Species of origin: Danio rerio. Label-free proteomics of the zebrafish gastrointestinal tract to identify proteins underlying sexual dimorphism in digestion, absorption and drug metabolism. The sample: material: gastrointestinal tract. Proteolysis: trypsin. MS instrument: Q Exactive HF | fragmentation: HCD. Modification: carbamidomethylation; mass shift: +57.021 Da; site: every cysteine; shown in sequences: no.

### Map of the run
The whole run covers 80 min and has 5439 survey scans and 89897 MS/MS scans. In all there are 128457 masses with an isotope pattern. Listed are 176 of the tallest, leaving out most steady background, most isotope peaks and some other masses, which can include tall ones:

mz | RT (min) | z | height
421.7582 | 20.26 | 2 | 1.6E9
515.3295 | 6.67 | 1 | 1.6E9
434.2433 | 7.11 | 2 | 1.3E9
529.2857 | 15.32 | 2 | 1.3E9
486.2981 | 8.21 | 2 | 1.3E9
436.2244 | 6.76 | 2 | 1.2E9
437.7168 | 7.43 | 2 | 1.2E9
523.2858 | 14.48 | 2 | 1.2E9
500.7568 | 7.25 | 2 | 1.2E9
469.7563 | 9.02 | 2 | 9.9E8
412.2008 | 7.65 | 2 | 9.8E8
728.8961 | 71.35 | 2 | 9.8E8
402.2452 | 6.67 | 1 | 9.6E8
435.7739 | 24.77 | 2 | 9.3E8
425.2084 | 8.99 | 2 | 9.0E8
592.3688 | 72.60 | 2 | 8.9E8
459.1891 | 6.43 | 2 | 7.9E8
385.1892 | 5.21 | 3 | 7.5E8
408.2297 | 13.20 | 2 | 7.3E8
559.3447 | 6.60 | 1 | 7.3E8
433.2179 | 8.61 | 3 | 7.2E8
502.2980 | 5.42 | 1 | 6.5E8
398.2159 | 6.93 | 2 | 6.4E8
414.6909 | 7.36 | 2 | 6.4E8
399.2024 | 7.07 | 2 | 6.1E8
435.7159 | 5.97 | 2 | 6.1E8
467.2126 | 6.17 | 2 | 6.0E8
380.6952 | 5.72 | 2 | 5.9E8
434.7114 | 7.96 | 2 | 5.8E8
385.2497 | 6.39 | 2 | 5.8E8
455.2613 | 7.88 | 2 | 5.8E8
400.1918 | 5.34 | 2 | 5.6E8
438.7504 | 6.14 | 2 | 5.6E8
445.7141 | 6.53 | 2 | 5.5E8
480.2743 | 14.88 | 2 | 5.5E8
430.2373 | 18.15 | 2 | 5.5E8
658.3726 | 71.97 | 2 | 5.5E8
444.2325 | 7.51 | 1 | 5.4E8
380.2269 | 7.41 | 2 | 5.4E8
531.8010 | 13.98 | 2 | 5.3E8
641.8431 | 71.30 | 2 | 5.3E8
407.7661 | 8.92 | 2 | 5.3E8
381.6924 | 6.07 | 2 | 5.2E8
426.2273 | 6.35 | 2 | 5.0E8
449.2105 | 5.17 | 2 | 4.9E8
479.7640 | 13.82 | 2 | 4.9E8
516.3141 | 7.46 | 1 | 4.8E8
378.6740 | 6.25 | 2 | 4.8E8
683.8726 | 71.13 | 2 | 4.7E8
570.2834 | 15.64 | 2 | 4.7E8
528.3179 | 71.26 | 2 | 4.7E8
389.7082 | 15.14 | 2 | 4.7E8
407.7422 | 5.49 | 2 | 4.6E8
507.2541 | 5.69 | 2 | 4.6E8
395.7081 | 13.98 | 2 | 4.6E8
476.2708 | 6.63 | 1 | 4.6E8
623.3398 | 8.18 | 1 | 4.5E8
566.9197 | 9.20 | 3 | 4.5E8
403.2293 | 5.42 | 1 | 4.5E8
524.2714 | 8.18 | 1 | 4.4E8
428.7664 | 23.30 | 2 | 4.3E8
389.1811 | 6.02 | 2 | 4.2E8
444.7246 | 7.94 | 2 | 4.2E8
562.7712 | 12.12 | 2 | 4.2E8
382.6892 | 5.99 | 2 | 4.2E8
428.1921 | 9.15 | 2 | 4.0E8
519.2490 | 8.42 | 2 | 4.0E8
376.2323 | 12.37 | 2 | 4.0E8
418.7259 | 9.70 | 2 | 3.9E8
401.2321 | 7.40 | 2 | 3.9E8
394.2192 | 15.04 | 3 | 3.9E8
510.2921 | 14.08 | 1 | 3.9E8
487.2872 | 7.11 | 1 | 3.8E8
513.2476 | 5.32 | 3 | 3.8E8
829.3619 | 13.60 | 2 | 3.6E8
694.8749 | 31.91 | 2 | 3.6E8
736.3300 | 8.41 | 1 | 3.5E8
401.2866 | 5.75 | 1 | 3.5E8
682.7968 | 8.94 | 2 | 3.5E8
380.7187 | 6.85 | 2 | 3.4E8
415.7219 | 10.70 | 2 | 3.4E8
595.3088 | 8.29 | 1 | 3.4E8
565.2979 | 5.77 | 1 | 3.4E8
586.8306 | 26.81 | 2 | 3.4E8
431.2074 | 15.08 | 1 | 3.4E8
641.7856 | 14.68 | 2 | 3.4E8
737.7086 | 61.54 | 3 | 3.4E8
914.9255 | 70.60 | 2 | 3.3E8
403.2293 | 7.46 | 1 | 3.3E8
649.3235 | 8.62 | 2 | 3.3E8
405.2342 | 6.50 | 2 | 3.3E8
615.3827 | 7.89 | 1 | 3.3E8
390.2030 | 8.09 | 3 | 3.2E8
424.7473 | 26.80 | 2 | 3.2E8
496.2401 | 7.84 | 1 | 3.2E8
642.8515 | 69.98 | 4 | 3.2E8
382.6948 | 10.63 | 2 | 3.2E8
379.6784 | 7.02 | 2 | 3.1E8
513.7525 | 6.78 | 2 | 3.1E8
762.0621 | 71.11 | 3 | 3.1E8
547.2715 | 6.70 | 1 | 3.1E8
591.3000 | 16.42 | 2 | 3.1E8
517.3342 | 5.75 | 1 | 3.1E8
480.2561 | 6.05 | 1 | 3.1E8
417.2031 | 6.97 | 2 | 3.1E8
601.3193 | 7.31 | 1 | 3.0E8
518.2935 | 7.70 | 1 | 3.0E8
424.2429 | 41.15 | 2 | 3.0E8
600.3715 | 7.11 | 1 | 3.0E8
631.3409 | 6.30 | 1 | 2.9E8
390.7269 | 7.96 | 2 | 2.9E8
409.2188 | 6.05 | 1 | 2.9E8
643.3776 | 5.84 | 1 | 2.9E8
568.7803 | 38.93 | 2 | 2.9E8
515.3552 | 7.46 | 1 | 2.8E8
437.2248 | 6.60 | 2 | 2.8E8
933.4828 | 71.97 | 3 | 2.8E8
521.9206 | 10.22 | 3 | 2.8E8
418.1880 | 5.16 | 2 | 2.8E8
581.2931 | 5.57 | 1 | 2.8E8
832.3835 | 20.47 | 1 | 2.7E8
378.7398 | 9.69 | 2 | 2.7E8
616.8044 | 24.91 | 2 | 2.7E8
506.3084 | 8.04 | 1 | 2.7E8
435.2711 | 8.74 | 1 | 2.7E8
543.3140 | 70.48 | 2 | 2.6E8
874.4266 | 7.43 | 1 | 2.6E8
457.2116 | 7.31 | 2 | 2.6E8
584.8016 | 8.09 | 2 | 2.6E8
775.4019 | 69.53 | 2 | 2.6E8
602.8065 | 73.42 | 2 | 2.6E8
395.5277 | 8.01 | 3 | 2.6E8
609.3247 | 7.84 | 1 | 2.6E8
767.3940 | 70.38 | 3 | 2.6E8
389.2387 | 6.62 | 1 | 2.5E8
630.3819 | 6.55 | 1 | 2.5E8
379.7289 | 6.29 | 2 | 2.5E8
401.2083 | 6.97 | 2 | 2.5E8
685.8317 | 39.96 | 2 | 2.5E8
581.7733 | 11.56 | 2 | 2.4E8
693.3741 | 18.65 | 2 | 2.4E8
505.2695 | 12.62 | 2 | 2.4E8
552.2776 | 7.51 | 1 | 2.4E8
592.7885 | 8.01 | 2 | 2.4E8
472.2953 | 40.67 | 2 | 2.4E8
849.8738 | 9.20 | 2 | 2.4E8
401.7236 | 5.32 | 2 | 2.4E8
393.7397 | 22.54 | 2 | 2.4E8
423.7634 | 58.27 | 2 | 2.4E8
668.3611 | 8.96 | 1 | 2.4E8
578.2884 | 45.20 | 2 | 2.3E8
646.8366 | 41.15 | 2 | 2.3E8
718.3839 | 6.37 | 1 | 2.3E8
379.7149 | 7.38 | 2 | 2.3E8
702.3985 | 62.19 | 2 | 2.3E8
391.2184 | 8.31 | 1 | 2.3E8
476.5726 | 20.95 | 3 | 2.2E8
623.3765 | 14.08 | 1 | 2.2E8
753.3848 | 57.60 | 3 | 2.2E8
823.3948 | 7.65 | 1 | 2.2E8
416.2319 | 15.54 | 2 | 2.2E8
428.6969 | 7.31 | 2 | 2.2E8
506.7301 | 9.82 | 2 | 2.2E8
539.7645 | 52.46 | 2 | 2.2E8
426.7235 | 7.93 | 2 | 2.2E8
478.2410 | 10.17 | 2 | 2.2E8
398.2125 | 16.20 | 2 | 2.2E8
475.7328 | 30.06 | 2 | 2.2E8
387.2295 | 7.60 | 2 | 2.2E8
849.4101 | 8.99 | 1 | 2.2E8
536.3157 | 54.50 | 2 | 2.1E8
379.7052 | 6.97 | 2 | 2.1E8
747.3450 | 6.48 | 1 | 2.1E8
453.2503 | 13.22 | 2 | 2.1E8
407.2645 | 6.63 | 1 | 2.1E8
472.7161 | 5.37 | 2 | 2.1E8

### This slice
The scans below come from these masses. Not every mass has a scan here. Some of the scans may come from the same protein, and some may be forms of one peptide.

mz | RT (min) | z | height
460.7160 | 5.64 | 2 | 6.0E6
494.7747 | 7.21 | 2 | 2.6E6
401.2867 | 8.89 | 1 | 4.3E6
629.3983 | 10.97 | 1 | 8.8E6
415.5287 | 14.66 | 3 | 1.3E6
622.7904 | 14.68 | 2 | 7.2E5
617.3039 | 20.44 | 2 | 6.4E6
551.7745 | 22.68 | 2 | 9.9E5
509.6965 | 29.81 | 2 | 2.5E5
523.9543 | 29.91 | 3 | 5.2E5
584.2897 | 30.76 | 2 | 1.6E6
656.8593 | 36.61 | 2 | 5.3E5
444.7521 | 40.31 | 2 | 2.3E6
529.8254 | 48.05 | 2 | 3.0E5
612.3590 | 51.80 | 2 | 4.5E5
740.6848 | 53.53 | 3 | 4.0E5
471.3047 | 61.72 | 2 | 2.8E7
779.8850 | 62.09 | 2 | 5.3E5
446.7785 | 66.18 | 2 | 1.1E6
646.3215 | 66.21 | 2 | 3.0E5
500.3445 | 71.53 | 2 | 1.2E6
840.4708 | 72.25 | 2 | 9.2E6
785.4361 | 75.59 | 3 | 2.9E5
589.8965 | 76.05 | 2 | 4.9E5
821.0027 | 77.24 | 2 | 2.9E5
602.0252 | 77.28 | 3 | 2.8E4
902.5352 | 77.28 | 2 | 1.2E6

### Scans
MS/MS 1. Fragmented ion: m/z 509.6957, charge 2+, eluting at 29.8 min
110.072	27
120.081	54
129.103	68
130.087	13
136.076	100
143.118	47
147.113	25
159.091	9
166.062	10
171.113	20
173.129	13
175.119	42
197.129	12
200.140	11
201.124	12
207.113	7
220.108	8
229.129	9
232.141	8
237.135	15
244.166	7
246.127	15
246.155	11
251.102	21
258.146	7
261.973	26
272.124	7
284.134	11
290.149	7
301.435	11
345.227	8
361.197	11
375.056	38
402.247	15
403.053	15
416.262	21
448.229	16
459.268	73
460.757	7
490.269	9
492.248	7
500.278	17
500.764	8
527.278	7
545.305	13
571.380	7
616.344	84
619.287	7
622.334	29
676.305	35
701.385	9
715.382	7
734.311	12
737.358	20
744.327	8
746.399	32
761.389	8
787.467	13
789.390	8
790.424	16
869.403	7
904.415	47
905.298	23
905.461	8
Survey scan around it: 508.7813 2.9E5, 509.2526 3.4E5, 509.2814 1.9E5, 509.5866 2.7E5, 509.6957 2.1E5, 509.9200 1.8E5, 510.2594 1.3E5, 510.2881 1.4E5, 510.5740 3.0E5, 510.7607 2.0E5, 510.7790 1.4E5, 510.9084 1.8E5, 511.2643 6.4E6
Annotated peaks: -
What it could be: unassigned

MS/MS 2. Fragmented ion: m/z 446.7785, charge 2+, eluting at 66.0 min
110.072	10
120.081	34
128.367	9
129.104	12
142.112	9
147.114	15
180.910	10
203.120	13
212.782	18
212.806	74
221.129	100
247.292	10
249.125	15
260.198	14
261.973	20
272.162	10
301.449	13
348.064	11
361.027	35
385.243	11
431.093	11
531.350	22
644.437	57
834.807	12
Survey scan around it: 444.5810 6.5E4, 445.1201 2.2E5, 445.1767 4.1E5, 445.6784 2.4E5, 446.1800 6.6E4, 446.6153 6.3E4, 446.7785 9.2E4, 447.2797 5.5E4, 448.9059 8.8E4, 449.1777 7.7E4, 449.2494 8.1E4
Annotated peaks: 221.129 a2; 644.437 y6; 120.081 imm F; 531.350 y5; 147.114 y1; 249.125 b2; 260.198 y2; 129.104 y1-H2O; 385.243 internal LASL; 272.162 internal LAS
What it could be:
1. TFLASLIK 0.80

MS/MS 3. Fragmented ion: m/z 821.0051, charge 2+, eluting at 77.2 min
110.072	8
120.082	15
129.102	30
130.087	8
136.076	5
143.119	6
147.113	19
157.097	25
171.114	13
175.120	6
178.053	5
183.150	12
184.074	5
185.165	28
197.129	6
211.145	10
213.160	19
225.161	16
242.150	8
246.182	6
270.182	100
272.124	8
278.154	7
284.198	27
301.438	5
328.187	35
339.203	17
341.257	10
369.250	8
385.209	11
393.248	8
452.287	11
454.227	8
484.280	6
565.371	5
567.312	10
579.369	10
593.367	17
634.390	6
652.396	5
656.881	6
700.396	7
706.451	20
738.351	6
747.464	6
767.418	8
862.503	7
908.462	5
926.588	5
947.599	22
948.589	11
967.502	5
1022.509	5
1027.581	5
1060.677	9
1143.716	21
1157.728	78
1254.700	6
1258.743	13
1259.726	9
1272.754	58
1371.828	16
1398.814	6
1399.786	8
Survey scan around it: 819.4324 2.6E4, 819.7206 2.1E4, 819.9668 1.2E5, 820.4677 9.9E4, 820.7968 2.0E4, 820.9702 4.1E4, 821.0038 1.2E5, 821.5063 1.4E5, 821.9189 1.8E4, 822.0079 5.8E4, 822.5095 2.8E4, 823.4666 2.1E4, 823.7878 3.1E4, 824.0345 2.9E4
Annotated peaks: 270.182 b3; 1157.728 y10; 1272.754 y11; 328.187 internal LVD; 129.102 a2; 185.165 internal VL-CO; 157.097 b2; 947.599 y8; 706.451 y6; 147.113 y1; 213.160 internal VL; 339.203 internal PIQ; 593.367 y5; 1371.828 y12; 120.082 imm F; 183.150 internal PI-CO; 452.287 internal PIQI; 211.145 internal PI; 579.369 y10++; 341.257 a4; 1060.677 y9; 393.248 y3; 242.150 internal IQ; 369.250 b4; 454.227 internal DPIQ; 130.087 y1-NH3; 246.182 y2; 484.280 b5; 565.371 internal PIQII
What it could be:
1. GVLVDPIQIISLFVK 0.99

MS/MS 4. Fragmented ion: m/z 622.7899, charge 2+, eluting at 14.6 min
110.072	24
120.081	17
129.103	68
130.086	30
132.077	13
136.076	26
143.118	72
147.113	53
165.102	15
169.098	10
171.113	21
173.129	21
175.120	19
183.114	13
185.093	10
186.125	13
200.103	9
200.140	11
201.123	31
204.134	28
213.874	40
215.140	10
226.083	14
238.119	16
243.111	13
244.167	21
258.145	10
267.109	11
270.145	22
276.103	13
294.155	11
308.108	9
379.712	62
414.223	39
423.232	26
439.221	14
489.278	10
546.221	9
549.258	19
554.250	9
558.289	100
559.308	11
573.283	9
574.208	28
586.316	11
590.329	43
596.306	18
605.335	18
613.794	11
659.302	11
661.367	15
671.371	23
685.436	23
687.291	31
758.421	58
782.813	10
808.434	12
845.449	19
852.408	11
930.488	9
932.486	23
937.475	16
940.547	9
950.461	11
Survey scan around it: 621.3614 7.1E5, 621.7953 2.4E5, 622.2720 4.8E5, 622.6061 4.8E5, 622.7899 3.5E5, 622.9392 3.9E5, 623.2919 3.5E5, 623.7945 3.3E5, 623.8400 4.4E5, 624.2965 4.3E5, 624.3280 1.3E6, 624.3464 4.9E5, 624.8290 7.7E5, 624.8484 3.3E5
Annotated peaks: 558.289 y6; 129.103 y1-H2O; 147.113 y1; 687.291 b5; 130.086 y1-NH3; 574.208 b4; 204.134 y2; 110.072 imm H; 671.371 y7; 549.258 y10++; 120.081 imm F; 937.475 y9; 186.125 y2-H2O; 808.434 y8; 659.302 a5; 308.108 b2
What it could be:
1. FCEHIPAGEGK 0.99

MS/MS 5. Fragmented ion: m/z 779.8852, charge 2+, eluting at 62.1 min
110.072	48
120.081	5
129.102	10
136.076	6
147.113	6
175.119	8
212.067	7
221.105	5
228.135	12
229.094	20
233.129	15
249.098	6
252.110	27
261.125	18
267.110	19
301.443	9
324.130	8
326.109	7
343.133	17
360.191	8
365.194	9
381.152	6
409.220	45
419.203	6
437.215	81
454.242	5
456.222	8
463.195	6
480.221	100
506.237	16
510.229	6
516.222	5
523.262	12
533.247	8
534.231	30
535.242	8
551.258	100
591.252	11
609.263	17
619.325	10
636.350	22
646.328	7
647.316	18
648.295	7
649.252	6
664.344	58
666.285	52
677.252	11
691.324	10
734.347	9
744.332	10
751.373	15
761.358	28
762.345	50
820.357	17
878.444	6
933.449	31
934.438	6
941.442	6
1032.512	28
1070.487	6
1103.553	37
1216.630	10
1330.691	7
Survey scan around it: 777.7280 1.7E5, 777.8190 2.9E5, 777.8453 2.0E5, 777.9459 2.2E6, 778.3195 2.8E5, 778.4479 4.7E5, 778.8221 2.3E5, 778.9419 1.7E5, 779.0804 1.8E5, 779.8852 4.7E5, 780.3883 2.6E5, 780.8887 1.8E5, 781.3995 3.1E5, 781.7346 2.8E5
Annotated peaks: 1103.553 y9; 933.449 y7; 1032.512 y8; 229.094 b2; 820.357 y6; 343.133 b3; 691.324 y5; 1216.630 y10; 175.119 y1; 456.222 b4; 212.067 b2-NH3; 1330.691 y11; 326.109 b3-NH3; 510.229 b5-NH3
What it could be:
1. NNNLAVLECLQDR 0.99

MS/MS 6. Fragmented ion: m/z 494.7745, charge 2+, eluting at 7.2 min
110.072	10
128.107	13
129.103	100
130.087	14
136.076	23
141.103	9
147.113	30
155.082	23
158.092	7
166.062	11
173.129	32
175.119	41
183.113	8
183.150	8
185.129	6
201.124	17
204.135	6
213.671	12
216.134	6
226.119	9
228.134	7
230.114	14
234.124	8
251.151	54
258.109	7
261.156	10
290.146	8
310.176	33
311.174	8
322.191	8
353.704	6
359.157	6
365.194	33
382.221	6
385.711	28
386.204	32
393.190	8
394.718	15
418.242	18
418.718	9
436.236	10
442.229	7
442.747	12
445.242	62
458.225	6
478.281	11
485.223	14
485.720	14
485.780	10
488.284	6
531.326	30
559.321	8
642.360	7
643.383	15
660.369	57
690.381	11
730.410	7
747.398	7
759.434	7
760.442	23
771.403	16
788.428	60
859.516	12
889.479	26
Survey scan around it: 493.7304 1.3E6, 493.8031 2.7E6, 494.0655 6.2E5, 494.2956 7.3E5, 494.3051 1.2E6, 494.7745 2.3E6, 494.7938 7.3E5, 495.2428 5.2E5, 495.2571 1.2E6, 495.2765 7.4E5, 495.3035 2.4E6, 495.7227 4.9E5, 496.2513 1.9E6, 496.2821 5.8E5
Annotated peaks: 445.242 y7++; 788.428 y6; 660.369 y5; 175.119 y1; 173.129 a2; 386.204 y6-NH3++; 531.326 y4; 385.711 y6-H2O++; 889.479 y7; 418.242 y3; 201.124 b2; 771.403 y6-NH3; 394.718 y6++; 230.114 internal TQ; 436.236 y7-H2O++; 311.174 b3-H2O; 290.146 y2; 183.113 b2-H2O; 158.092 y1-NH3; 642.360 y5-H2O; 258.109 internal QE; 458.225 b4; 359.157 internal TQE
What it could be:
1. VTQELKDR 0.99

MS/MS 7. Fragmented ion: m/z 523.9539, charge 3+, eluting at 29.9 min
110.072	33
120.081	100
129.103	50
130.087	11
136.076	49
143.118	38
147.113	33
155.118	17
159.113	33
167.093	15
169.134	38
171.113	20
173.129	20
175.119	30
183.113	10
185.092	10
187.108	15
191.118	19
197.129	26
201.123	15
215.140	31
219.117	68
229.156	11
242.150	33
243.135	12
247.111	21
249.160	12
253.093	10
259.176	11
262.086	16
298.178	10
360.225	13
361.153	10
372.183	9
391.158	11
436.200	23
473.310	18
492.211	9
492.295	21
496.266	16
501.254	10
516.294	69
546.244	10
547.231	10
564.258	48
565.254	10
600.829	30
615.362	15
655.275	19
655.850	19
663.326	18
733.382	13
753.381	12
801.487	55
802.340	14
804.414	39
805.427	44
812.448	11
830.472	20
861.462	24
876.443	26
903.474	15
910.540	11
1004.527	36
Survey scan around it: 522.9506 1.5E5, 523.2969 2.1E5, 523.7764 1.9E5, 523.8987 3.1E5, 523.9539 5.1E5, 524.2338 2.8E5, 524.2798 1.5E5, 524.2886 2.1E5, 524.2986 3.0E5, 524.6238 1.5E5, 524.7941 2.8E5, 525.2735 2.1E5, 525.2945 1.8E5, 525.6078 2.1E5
Annotated peaks: 129.103 y1-H2O; 804.414 y7; 1004.527 y9; 147.113 y1; 242.150 b3; 600.829 y11++; 655.850 y12-H2O++; 903.474 y8; 130.087 y1-NH3
What it could be:
1. AGLQPVTVADDVKEK 0.99

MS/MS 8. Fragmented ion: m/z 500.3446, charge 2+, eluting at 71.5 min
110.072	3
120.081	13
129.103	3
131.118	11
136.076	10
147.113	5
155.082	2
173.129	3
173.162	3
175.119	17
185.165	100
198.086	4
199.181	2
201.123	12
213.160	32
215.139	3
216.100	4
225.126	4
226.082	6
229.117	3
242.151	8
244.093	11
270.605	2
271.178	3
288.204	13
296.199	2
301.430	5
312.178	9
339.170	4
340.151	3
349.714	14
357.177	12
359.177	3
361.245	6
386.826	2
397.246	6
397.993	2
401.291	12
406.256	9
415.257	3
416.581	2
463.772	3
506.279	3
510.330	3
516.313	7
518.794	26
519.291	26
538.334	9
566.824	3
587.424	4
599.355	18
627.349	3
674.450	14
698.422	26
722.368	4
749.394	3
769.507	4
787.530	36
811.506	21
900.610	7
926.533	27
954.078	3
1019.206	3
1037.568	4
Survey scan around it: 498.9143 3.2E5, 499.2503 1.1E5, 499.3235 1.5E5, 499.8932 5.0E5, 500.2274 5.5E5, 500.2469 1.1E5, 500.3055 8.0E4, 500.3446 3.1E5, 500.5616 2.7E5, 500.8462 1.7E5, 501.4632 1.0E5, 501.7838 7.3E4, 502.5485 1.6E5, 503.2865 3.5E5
Annotated peaks: 185.165 a2; 787.530 y7; 213.160 b2; 674.450 y6; 900.610 y8; 361.245 y3; 147.113 y1; 129.103 y1-H2O; 415.257 internal SLLT
What it could be:
1. VLLSLLTIK 0.99

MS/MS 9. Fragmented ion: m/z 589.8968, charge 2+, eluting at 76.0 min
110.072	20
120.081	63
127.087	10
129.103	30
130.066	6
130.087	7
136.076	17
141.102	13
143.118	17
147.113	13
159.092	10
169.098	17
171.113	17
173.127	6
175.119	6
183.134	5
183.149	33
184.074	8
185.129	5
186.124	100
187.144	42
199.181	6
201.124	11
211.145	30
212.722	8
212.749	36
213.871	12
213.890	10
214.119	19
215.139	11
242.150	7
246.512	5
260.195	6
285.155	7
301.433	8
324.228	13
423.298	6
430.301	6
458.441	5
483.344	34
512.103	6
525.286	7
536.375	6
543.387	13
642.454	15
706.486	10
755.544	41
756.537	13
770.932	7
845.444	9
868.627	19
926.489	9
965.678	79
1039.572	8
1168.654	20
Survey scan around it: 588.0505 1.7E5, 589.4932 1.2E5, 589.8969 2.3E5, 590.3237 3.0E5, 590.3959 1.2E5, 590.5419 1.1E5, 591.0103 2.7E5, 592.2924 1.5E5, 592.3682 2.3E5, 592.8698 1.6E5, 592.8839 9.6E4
Annotated peaks: 186.124 a2; 965.678 y9; 755.544 y7; 483.344 y9++; 129.103 y1-H2O; 214.119 b2; 868.627 y8; 642.454 y6; 324.228 internal PLL; 147.113 y1; 543.387 y5; 130.087 y1-NH3; 430.301 y4; 423.298 internal VPLL; 260.195 y2
What it could be:
1. NVPLLVLLGLK 0.99

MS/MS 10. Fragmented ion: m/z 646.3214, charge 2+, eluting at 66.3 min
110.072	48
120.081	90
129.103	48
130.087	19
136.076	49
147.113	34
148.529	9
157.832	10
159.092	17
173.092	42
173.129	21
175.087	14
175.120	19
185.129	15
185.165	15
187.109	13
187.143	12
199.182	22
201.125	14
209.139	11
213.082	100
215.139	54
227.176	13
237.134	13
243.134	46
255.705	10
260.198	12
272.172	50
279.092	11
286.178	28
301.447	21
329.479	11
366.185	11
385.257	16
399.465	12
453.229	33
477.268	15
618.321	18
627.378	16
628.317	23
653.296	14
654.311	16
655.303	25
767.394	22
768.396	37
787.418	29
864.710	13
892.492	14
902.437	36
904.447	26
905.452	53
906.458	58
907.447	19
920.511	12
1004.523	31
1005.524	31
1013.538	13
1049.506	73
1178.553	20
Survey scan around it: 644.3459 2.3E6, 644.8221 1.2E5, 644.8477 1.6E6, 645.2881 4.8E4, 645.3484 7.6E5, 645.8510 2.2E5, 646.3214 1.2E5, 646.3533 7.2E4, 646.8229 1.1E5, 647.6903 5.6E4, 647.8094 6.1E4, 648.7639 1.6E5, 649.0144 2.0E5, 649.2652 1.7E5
Annotated peaks: 120.081 imm F; 1049.506 y8; 215.139 a2; 272.172 y2; 243.134 b2; 902.437 y7; 787.418 y6; 1178.553 y9; 175.120 y1; 627.378 y5; 385.257 y3
What it could be:
1. IEFDCELIPR 0.99

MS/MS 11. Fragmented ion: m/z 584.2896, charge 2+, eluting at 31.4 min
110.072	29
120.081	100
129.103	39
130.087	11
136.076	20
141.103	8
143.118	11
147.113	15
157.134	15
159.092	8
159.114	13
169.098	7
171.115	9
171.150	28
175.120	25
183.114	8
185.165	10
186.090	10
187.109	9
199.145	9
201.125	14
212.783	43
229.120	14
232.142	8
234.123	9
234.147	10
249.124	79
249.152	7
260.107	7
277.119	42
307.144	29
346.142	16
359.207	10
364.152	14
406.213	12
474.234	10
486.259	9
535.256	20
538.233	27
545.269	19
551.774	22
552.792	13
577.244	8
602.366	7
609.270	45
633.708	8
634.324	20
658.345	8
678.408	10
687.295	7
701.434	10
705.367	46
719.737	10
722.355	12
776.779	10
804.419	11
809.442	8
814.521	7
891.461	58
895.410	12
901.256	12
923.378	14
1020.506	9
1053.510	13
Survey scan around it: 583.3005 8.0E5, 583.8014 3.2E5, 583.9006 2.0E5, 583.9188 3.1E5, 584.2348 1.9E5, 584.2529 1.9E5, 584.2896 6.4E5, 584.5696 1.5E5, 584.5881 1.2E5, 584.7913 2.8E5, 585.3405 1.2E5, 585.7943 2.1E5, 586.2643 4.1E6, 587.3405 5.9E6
Annotated peaks: 120.081 imm F; 249.124 a2; 891.461 y8; 705.367 y6; 277.119 b2; 129.103 y1-H2O; 307.144 y2; 535.256 y4; 634.324 y5; 346.142 b3-H2O; 147.113 y1; 201.125 internal VE-CO; 229.120 internal VE; 364.152 b3; 159.114 internal SV-CO; 406.213 y3; 143.118 internal VA-CO; 130.087 y1-NH3; 187.109 internal SV; 1020.506 y9; 171.115 internal VA; 169.098 internal SV-H2O; 260.107 internal VC
What it could be:
1. FESVAVEVCK 0.99

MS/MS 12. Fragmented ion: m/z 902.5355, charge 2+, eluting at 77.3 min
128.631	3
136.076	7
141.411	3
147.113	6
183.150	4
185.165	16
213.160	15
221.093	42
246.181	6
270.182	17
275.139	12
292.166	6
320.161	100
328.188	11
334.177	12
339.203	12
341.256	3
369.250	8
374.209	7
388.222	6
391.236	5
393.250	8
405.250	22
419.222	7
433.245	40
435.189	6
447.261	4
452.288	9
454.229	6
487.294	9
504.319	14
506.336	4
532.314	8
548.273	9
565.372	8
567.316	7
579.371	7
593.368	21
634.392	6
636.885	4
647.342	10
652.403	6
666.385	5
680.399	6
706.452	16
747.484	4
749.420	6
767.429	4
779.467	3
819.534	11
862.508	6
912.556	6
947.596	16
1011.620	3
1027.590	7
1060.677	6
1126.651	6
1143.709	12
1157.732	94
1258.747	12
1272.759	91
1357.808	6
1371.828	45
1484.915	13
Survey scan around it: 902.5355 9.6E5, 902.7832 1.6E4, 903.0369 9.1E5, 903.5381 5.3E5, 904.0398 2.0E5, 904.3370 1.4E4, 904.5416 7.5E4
Compared with scan 3, this peptide measures about 163.06 Da heavier. Shared peaks include that scan's y5, y6, y8, y9, y10, y10++, y11 and y12. Moved by the same mass: scan 3's b2 to 320.161 (b3 here), b3 to 433.245 (b4 here), b4 to 532.314 (b5 here), b5 to 647.342 (b6 here).
Annotated peaks: 320.161 b3; 1157.732 y10; 1272.759 y11; 1371.828 y12; 221.093 b2; 433.245 b4; 405.250 a4; 593.368 y5; 270.182 internal GVL; 185.165 internal VL-CO; 706.452 y6; 947.596 y8; 213.160 internal VL; 504.319 a5; 1484.915 y13; 339.203 internal PIQ; 328.188 internal LVD; 819.534 y7; 647.342 b6; 452.288 internal PIQI; 565.372 internal PIQII; 369.250 internal GVLV; 532.314 b5; 393.250 y3; 579.371 y10++; 136.076 imm Y; 147.113 y1; 246.181 y2; 1060.677 y9; 652.403 internal PIQIIS; 454.229 internal DPIQ; 292.166 a3; 447.261 internal SLFV; 636.885 y11++; 506.336 y4
What it could be:
1. YGVLVDPIQIISLFVK 0.99

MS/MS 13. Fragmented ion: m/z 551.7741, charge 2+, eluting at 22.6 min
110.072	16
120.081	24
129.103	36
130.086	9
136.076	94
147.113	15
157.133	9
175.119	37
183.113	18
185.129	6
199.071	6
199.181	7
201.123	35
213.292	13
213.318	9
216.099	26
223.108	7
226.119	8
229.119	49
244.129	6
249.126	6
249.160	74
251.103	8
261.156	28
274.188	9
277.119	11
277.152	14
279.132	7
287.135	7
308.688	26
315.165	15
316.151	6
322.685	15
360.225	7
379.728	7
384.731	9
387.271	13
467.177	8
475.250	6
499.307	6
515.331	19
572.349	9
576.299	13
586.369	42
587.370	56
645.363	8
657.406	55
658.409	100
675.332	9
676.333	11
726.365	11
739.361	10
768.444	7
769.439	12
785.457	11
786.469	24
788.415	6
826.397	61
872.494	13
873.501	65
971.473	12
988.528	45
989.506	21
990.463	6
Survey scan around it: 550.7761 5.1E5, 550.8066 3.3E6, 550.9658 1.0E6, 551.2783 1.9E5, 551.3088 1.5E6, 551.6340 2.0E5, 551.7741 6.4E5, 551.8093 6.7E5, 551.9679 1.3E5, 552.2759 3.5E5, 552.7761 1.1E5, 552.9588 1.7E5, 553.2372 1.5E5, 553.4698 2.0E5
Annotated peaks: 136.076 imm Y; 249.160 a2; 826.397 y7; 129.103 y1-H2O; 261.156 y2; 147.113 y1; 277.152 b2; 576.299 y5; 739.361 y6; 130.086 y1-NH3; 467.177 internal SYTD; 360.225 y3; 244.129 y2-NH3; 475.250 y4
What it could be:
1. LYSYTDVNK 0.99
Looks chimeric with: LDSQAAQLVR, 2+, precursor 550.81. Ions: 175.119 y1; 229.119 b2; 274.188 y2; 316.151 b3; 387.271 y3; 515.331 y4; 586.369 y5; 657.406 y6; 872.494 y8

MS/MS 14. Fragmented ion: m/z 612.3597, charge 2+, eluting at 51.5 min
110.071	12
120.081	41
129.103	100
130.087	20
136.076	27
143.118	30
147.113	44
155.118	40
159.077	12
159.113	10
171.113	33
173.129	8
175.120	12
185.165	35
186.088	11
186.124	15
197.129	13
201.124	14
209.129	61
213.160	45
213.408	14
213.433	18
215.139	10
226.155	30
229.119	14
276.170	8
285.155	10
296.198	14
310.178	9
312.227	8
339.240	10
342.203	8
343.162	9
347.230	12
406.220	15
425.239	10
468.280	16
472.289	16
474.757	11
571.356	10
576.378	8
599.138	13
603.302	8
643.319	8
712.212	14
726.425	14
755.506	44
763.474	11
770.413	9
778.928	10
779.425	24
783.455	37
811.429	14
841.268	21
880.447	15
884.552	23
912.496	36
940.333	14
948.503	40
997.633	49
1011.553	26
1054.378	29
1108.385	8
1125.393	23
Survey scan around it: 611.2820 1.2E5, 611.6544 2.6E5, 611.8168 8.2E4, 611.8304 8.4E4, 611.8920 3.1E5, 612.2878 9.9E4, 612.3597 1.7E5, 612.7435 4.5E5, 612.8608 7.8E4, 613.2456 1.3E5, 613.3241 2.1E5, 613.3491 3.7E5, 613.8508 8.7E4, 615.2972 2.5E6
Annotated peaks: 213.160 b2; 783.455 y7; 912.496 y8; 185.165 a2; 1011.553 y9; 726.425 y6; 175.120 y1; 312.227 b3
What it could be:
1. VLVEGPLNNLR 0.85

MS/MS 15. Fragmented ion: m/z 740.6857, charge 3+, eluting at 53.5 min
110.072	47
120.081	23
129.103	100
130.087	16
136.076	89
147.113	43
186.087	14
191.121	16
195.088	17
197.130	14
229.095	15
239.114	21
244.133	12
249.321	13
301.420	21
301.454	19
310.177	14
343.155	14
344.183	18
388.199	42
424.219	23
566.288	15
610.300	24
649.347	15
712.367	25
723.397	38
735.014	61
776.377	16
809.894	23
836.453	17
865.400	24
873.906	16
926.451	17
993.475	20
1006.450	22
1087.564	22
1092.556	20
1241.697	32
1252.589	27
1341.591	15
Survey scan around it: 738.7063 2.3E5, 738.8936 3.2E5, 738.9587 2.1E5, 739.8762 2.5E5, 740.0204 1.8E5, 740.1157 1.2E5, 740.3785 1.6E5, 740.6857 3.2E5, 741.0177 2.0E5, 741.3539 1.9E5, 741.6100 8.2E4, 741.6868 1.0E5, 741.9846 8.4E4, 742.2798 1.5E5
Annotated peaks: 129.103 y1-H2O; 136.076 imm Y; 735.014 parent-NH3+++; 110.072 imm H; 147.113 y1; 723.397 y5; 865.400 y14-NH3++; 610.300 y4; 424.219 y3; 1087.564 y8; 344.183 internal TEI; 836.453 y6; 130.087 y1-NH3; 873.906 y14++; 310.177 y2; 244.133 b2
What it could be:
1. KDETEIAADCNHLLWNYK 0.99

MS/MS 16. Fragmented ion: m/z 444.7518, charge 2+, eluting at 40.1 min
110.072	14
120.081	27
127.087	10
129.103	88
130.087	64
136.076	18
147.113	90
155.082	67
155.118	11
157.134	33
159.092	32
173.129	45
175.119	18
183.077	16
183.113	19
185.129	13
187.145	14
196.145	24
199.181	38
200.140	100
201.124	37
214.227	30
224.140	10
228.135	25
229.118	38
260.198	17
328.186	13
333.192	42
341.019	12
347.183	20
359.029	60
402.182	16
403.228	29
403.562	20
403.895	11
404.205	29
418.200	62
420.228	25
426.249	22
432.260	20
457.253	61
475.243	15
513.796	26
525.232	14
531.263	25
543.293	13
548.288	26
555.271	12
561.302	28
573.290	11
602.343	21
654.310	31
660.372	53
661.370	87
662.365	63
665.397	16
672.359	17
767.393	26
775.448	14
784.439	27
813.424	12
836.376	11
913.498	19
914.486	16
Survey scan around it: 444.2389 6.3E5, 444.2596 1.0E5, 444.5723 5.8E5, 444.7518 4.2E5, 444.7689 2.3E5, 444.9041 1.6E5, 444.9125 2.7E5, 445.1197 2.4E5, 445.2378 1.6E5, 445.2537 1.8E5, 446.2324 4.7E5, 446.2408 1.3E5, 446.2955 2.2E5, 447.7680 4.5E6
Annotated peaks: 200.140 a2; 147.113 y1; 129.103 y1-H2O; 661.370 y5; 130.087 y1-NH3; 548.288 y4; 228.135 b2; 420.228 y3; 531.263 y4-NH3; 260.198 y2; 402.182 internal LQC
What it could be:
1. NLLQCLK 0.98
Looks chimeric with: LKDDTVVEVWK, 3+, precursor 444.58. Ions: 333.192 y2; 432.260 y3; 561.302 y4; 573.290 b5; 660.372 y5; 672.359 b6

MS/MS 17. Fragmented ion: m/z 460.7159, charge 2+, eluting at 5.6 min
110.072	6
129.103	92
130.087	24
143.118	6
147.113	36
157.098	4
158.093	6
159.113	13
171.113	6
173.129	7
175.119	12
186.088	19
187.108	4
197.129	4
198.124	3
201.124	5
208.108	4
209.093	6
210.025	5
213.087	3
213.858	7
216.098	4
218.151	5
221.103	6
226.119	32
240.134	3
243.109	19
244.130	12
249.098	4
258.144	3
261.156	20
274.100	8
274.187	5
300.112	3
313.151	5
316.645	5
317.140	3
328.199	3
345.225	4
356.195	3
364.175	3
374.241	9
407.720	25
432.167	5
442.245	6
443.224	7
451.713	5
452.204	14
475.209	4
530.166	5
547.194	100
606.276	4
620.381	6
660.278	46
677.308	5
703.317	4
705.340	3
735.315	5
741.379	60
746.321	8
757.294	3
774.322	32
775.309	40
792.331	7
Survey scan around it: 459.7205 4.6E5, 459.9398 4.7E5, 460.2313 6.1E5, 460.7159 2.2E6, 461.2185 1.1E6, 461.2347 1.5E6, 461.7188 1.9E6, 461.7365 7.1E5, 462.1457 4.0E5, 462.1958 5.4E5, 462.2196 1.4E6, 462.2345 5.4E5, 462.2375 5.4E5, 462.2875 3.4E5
Annotated peaks: 547.194 b4; 129.103 y1-H2O; 660.278 b5; 147.113 y1; 774.322 b6; 130.087 y1-NH3; 261.156 y2; 452.204 parent-NH3++; 244.130 y2-NH3; 374.241 y3; 274.100 b4++; 746.321 a6; 432.167 b3; 530.166 b4-NH3; 451.713 parent-H2O++; 757.294 b6-NH3; 300.112 b2-NH3; 317.140 b2
What it could be:
1. CRDDINK 0.95

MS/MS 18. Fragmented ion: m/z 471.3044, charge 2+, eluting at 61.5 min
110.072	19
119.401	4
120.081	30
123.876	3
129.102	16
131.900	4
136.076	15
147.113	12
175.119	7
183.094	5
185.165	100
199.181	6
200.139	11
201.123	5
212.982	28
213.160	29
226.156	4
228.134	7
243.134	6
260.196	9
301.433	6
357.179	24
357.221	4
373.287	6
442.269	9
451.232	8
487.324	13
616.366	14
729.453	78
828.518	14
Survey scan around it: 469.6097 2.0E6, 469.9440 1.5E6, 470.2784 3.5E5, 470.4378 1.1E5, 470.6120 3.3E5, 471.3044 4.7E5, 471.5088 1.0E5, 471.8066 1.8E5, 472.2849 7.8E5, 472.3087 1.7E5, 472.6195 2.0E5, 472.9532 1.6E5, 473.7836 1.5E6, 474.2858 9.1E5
Annotated peaks: 185.165 a2; 729.453 y6; 213.160 b2; 357.179 internal LEN; 129.102 y1-H2O; 616.366 y5; 828.518 y7; 487.324 y4; 147.113 y1; 200.139 internal NL-CO; 260.196 y2; 228.134 internal NL; 243.134 internal LE
What it could be:
1. LVLENLIK 0.99

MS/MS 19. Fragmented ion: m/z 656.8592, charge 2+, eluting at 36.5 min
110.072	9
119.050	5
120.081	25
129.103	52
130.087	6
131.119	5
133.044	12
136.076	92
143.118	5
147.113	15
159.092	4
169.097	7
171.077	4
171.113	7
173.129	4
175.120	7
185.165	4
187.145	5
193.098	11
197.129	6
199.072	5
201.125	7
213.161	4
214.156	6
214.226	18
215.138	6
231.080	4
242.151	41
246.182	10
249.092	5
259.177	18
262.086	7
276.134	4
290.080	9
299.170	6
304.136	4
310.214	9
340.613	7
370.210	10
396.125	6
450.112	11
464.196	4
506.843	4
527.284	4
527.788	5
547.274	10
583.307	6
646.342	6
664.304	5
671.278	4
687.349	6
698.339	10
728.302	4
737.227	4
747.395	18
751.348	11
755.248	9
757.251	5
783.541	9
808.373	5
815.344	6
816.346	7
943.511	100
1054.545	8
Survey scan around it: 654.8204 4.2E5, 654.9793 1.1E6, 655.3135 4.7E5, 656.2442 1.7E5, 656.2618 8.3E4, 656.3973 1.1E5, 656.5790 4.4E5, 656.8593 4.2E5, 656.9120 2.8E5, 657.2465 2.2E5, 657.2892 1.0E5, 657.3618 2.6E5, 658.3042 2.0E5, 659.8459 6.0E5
Against scan 7, this peptide measures about 257.14 Da lighter. The peaks in common include that scan's b3 and y1. Moved by the same mass: scan 7's y7 to 547.274 (y5 here), y8 to 646.342 (y6 here), y9 to 747.395 (y7 here).
Annotated peaks: 943.511 y9; 129.103 y1-H2O; 242.151 b3; 747.395 y7; 147.113 y1; 246.182 y2; 547.274 y5; 370.210 b4; 1054.545 y10-NH3; 299.170 internal GLQ; 130.087 y1-NH3; 646.342 y6; 583.307 internal PVTVAD; 214.156 a3; 527.788 y10-H2O++ iso1; 527.284 y10-H2O++
What it could be:
1. AGLQPVTVADDVK 0.99

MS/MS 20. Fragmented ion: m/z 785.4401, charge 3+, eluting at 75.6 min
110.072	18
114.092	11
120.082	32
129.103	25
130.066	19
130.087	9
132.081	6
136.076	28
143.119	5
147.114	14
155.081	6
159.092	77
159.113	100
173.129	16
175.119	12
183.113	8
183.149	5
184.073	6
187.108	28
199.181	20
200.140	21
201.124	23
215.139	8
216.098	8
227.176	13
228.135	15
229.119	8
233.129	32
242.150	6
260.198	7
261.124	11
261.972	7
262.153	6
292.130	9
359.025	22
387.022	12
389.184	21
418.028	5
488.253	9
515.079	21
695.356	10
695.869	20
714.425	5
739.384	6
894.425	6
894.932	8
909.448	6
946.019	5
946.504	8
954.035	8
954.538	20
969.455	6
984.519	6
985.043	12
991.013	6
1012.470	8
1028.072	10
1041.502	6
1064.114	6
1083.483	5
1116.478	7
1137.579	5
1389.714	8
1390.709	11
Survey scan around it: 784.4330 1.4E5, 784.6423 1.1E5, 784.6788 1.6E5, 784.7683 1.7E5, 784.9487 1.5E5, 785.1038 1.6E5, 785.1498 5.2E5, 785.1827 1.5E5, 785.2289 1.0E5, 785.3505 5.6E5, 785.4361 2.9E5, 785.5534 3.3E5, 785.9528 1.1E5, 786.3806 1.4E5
Annotated peaks: -
What it could be: no confident match

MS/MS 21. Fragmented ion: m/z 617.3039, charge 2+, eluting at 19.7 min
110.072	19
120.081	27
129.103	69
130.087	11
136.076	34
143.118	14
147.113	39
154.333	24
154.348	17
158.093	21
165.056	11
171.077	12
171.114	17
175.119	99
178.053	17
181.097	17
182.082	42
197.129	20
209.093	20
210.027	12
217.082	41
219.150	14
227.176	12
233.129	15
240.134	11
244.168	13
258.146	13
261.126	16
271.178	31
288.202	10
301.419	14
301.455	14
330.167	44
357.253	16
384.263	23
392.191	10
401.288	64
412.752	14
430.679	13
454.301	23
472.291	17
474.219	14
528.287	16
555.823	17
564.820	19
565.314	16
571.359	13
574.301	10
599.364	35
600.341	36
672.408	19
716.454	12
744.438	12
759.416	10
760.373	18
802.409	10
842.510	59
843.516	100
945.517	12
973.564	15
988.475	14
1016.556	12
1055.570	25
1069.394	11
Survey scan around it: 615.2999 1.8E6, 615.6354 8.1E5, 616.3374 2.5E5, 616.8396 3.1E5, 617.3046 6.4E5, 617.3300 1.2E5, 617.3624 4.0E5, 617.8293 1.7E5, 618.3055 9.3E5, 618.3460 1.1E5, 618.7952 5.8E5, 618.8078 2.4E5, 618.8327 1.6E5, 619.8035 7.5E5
Annotated peaks: -
What it could be: no reliable match

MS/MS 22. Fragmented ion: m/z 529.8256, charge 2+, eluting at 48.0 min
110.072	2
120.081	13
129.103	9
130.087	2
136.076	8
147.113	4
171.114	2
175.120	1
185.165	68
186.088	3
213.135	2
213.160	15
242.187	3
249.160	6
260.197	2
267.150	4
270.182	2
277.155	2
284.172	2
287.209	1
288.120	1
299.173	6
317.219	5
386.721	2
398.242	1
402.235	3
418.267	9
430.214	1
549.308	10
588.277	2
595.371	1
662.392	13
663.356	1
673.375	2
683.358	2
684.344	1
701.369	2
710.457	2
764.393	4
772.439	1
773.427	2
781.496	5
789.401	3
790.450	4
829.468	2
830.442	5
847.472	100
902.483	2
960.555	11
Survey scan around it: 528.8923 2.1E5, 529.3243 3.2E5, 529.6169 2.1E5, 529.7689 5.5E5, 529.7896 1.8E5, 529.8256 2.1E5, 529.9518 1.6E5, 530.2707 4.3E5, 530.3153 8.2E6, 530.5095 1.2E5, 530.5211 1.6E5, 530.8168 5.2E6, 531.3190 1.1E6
Annotated peaks: 129.103 y1-H2O; 136.076 imm Y; 249.160 a2; 781.496 y7; 147.113 y1; 277.155 b2; 110.072 imm H; 130.087 y1-NH3; 284.172 y2; 710.457 y6
What it could be:
1. YLASLLLHK isolated at M+1 0.60

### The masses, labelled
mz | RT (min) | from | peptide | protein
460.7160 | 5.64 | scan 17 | CRDDINK | glg1a
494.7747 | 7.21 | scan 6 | VTQELKDR | glg1a
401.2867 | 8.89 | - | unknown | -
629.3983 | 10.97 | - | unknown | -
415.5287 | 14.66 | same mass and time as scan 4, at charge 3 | FCEHIPAGEGK | glg1a
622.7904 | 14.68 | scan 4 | FCEHIPAGEGK | glg1a
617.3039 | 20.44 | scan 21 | unknown | -
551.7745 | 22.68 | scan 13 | LYSYTDVNK | dgat1a
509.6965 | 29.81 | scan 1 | unknown | -
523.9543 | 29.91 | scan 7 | AGLQPVTVADDVKEK | rcc2
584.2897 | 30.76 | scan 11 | FESVAVEVCK | glg1a
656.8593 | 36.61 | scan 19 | AGLQPVTVADDVK | rcc2
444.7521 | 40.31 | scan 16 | NLLQCLK | glg1a
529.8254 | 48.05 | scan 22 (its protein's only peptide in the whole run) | YLASLLLHK isolated at M+1 (uncertain) | dcaf1, if the peptide is right (rests on one peptide)
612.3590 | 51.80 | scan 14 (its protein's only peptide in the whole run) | VLVEGPLNNLR | upf1 (rests on one peptide)
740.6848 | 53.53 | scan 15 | KDETEIAADCNHLLWNYK | glg1a
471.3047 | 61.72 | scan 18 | LVLENLIK | dgat1a
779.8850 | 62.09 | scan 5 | NNNLAVLECLQDR | glg1a
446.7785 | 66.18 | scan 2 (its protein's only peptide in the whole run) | TFLASLIK (uncertain) | aqr, if the peptide is right (rests on one peptide)
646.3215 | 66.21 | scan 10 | IEFDCELIPR | rcc2
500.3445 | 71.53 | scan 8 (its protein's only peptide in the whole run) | VLLSLLTIK | dcaf1 (rests on one peptide)
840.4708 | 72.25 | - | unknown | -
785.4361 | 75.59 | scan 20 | unknown | -
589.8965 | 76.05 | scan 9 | NVPLLVLLGLK | dgkaa
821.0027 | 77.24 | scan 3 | GVLVDPIQIISLFVK | dgat1a
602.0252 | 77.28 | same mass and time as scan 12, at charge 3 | YGVLVDPIQIISLFVK | dgat1a
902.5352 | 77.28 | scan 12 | YGVLVDPIQIISLFVK | dgat1a

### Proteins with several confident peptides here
- Scans 3, 12, 13 and 18: 4 peptides of O-acyltransferase (dgat1a, Q6P3J0). These scans cover residues 103-126 and 208-216 of its 499 residues.
- Scans 4, 5, 6, 11, 15, 16 and 17: 7 peptides of Golgi apparatus protein 1 (glg1a, A0A8M1PU45). These scans cover residues 98-128, 137-146, 206-212, 293-303, 869-875 and 1142-1149 of its 1149 residues.
- Scans 7, 10 and 19: 3 peptides of Protein RCC2 homolog (rcc2, Q6NYE2). These scans cover residues 53-67 and 274-283 of its 495 residues.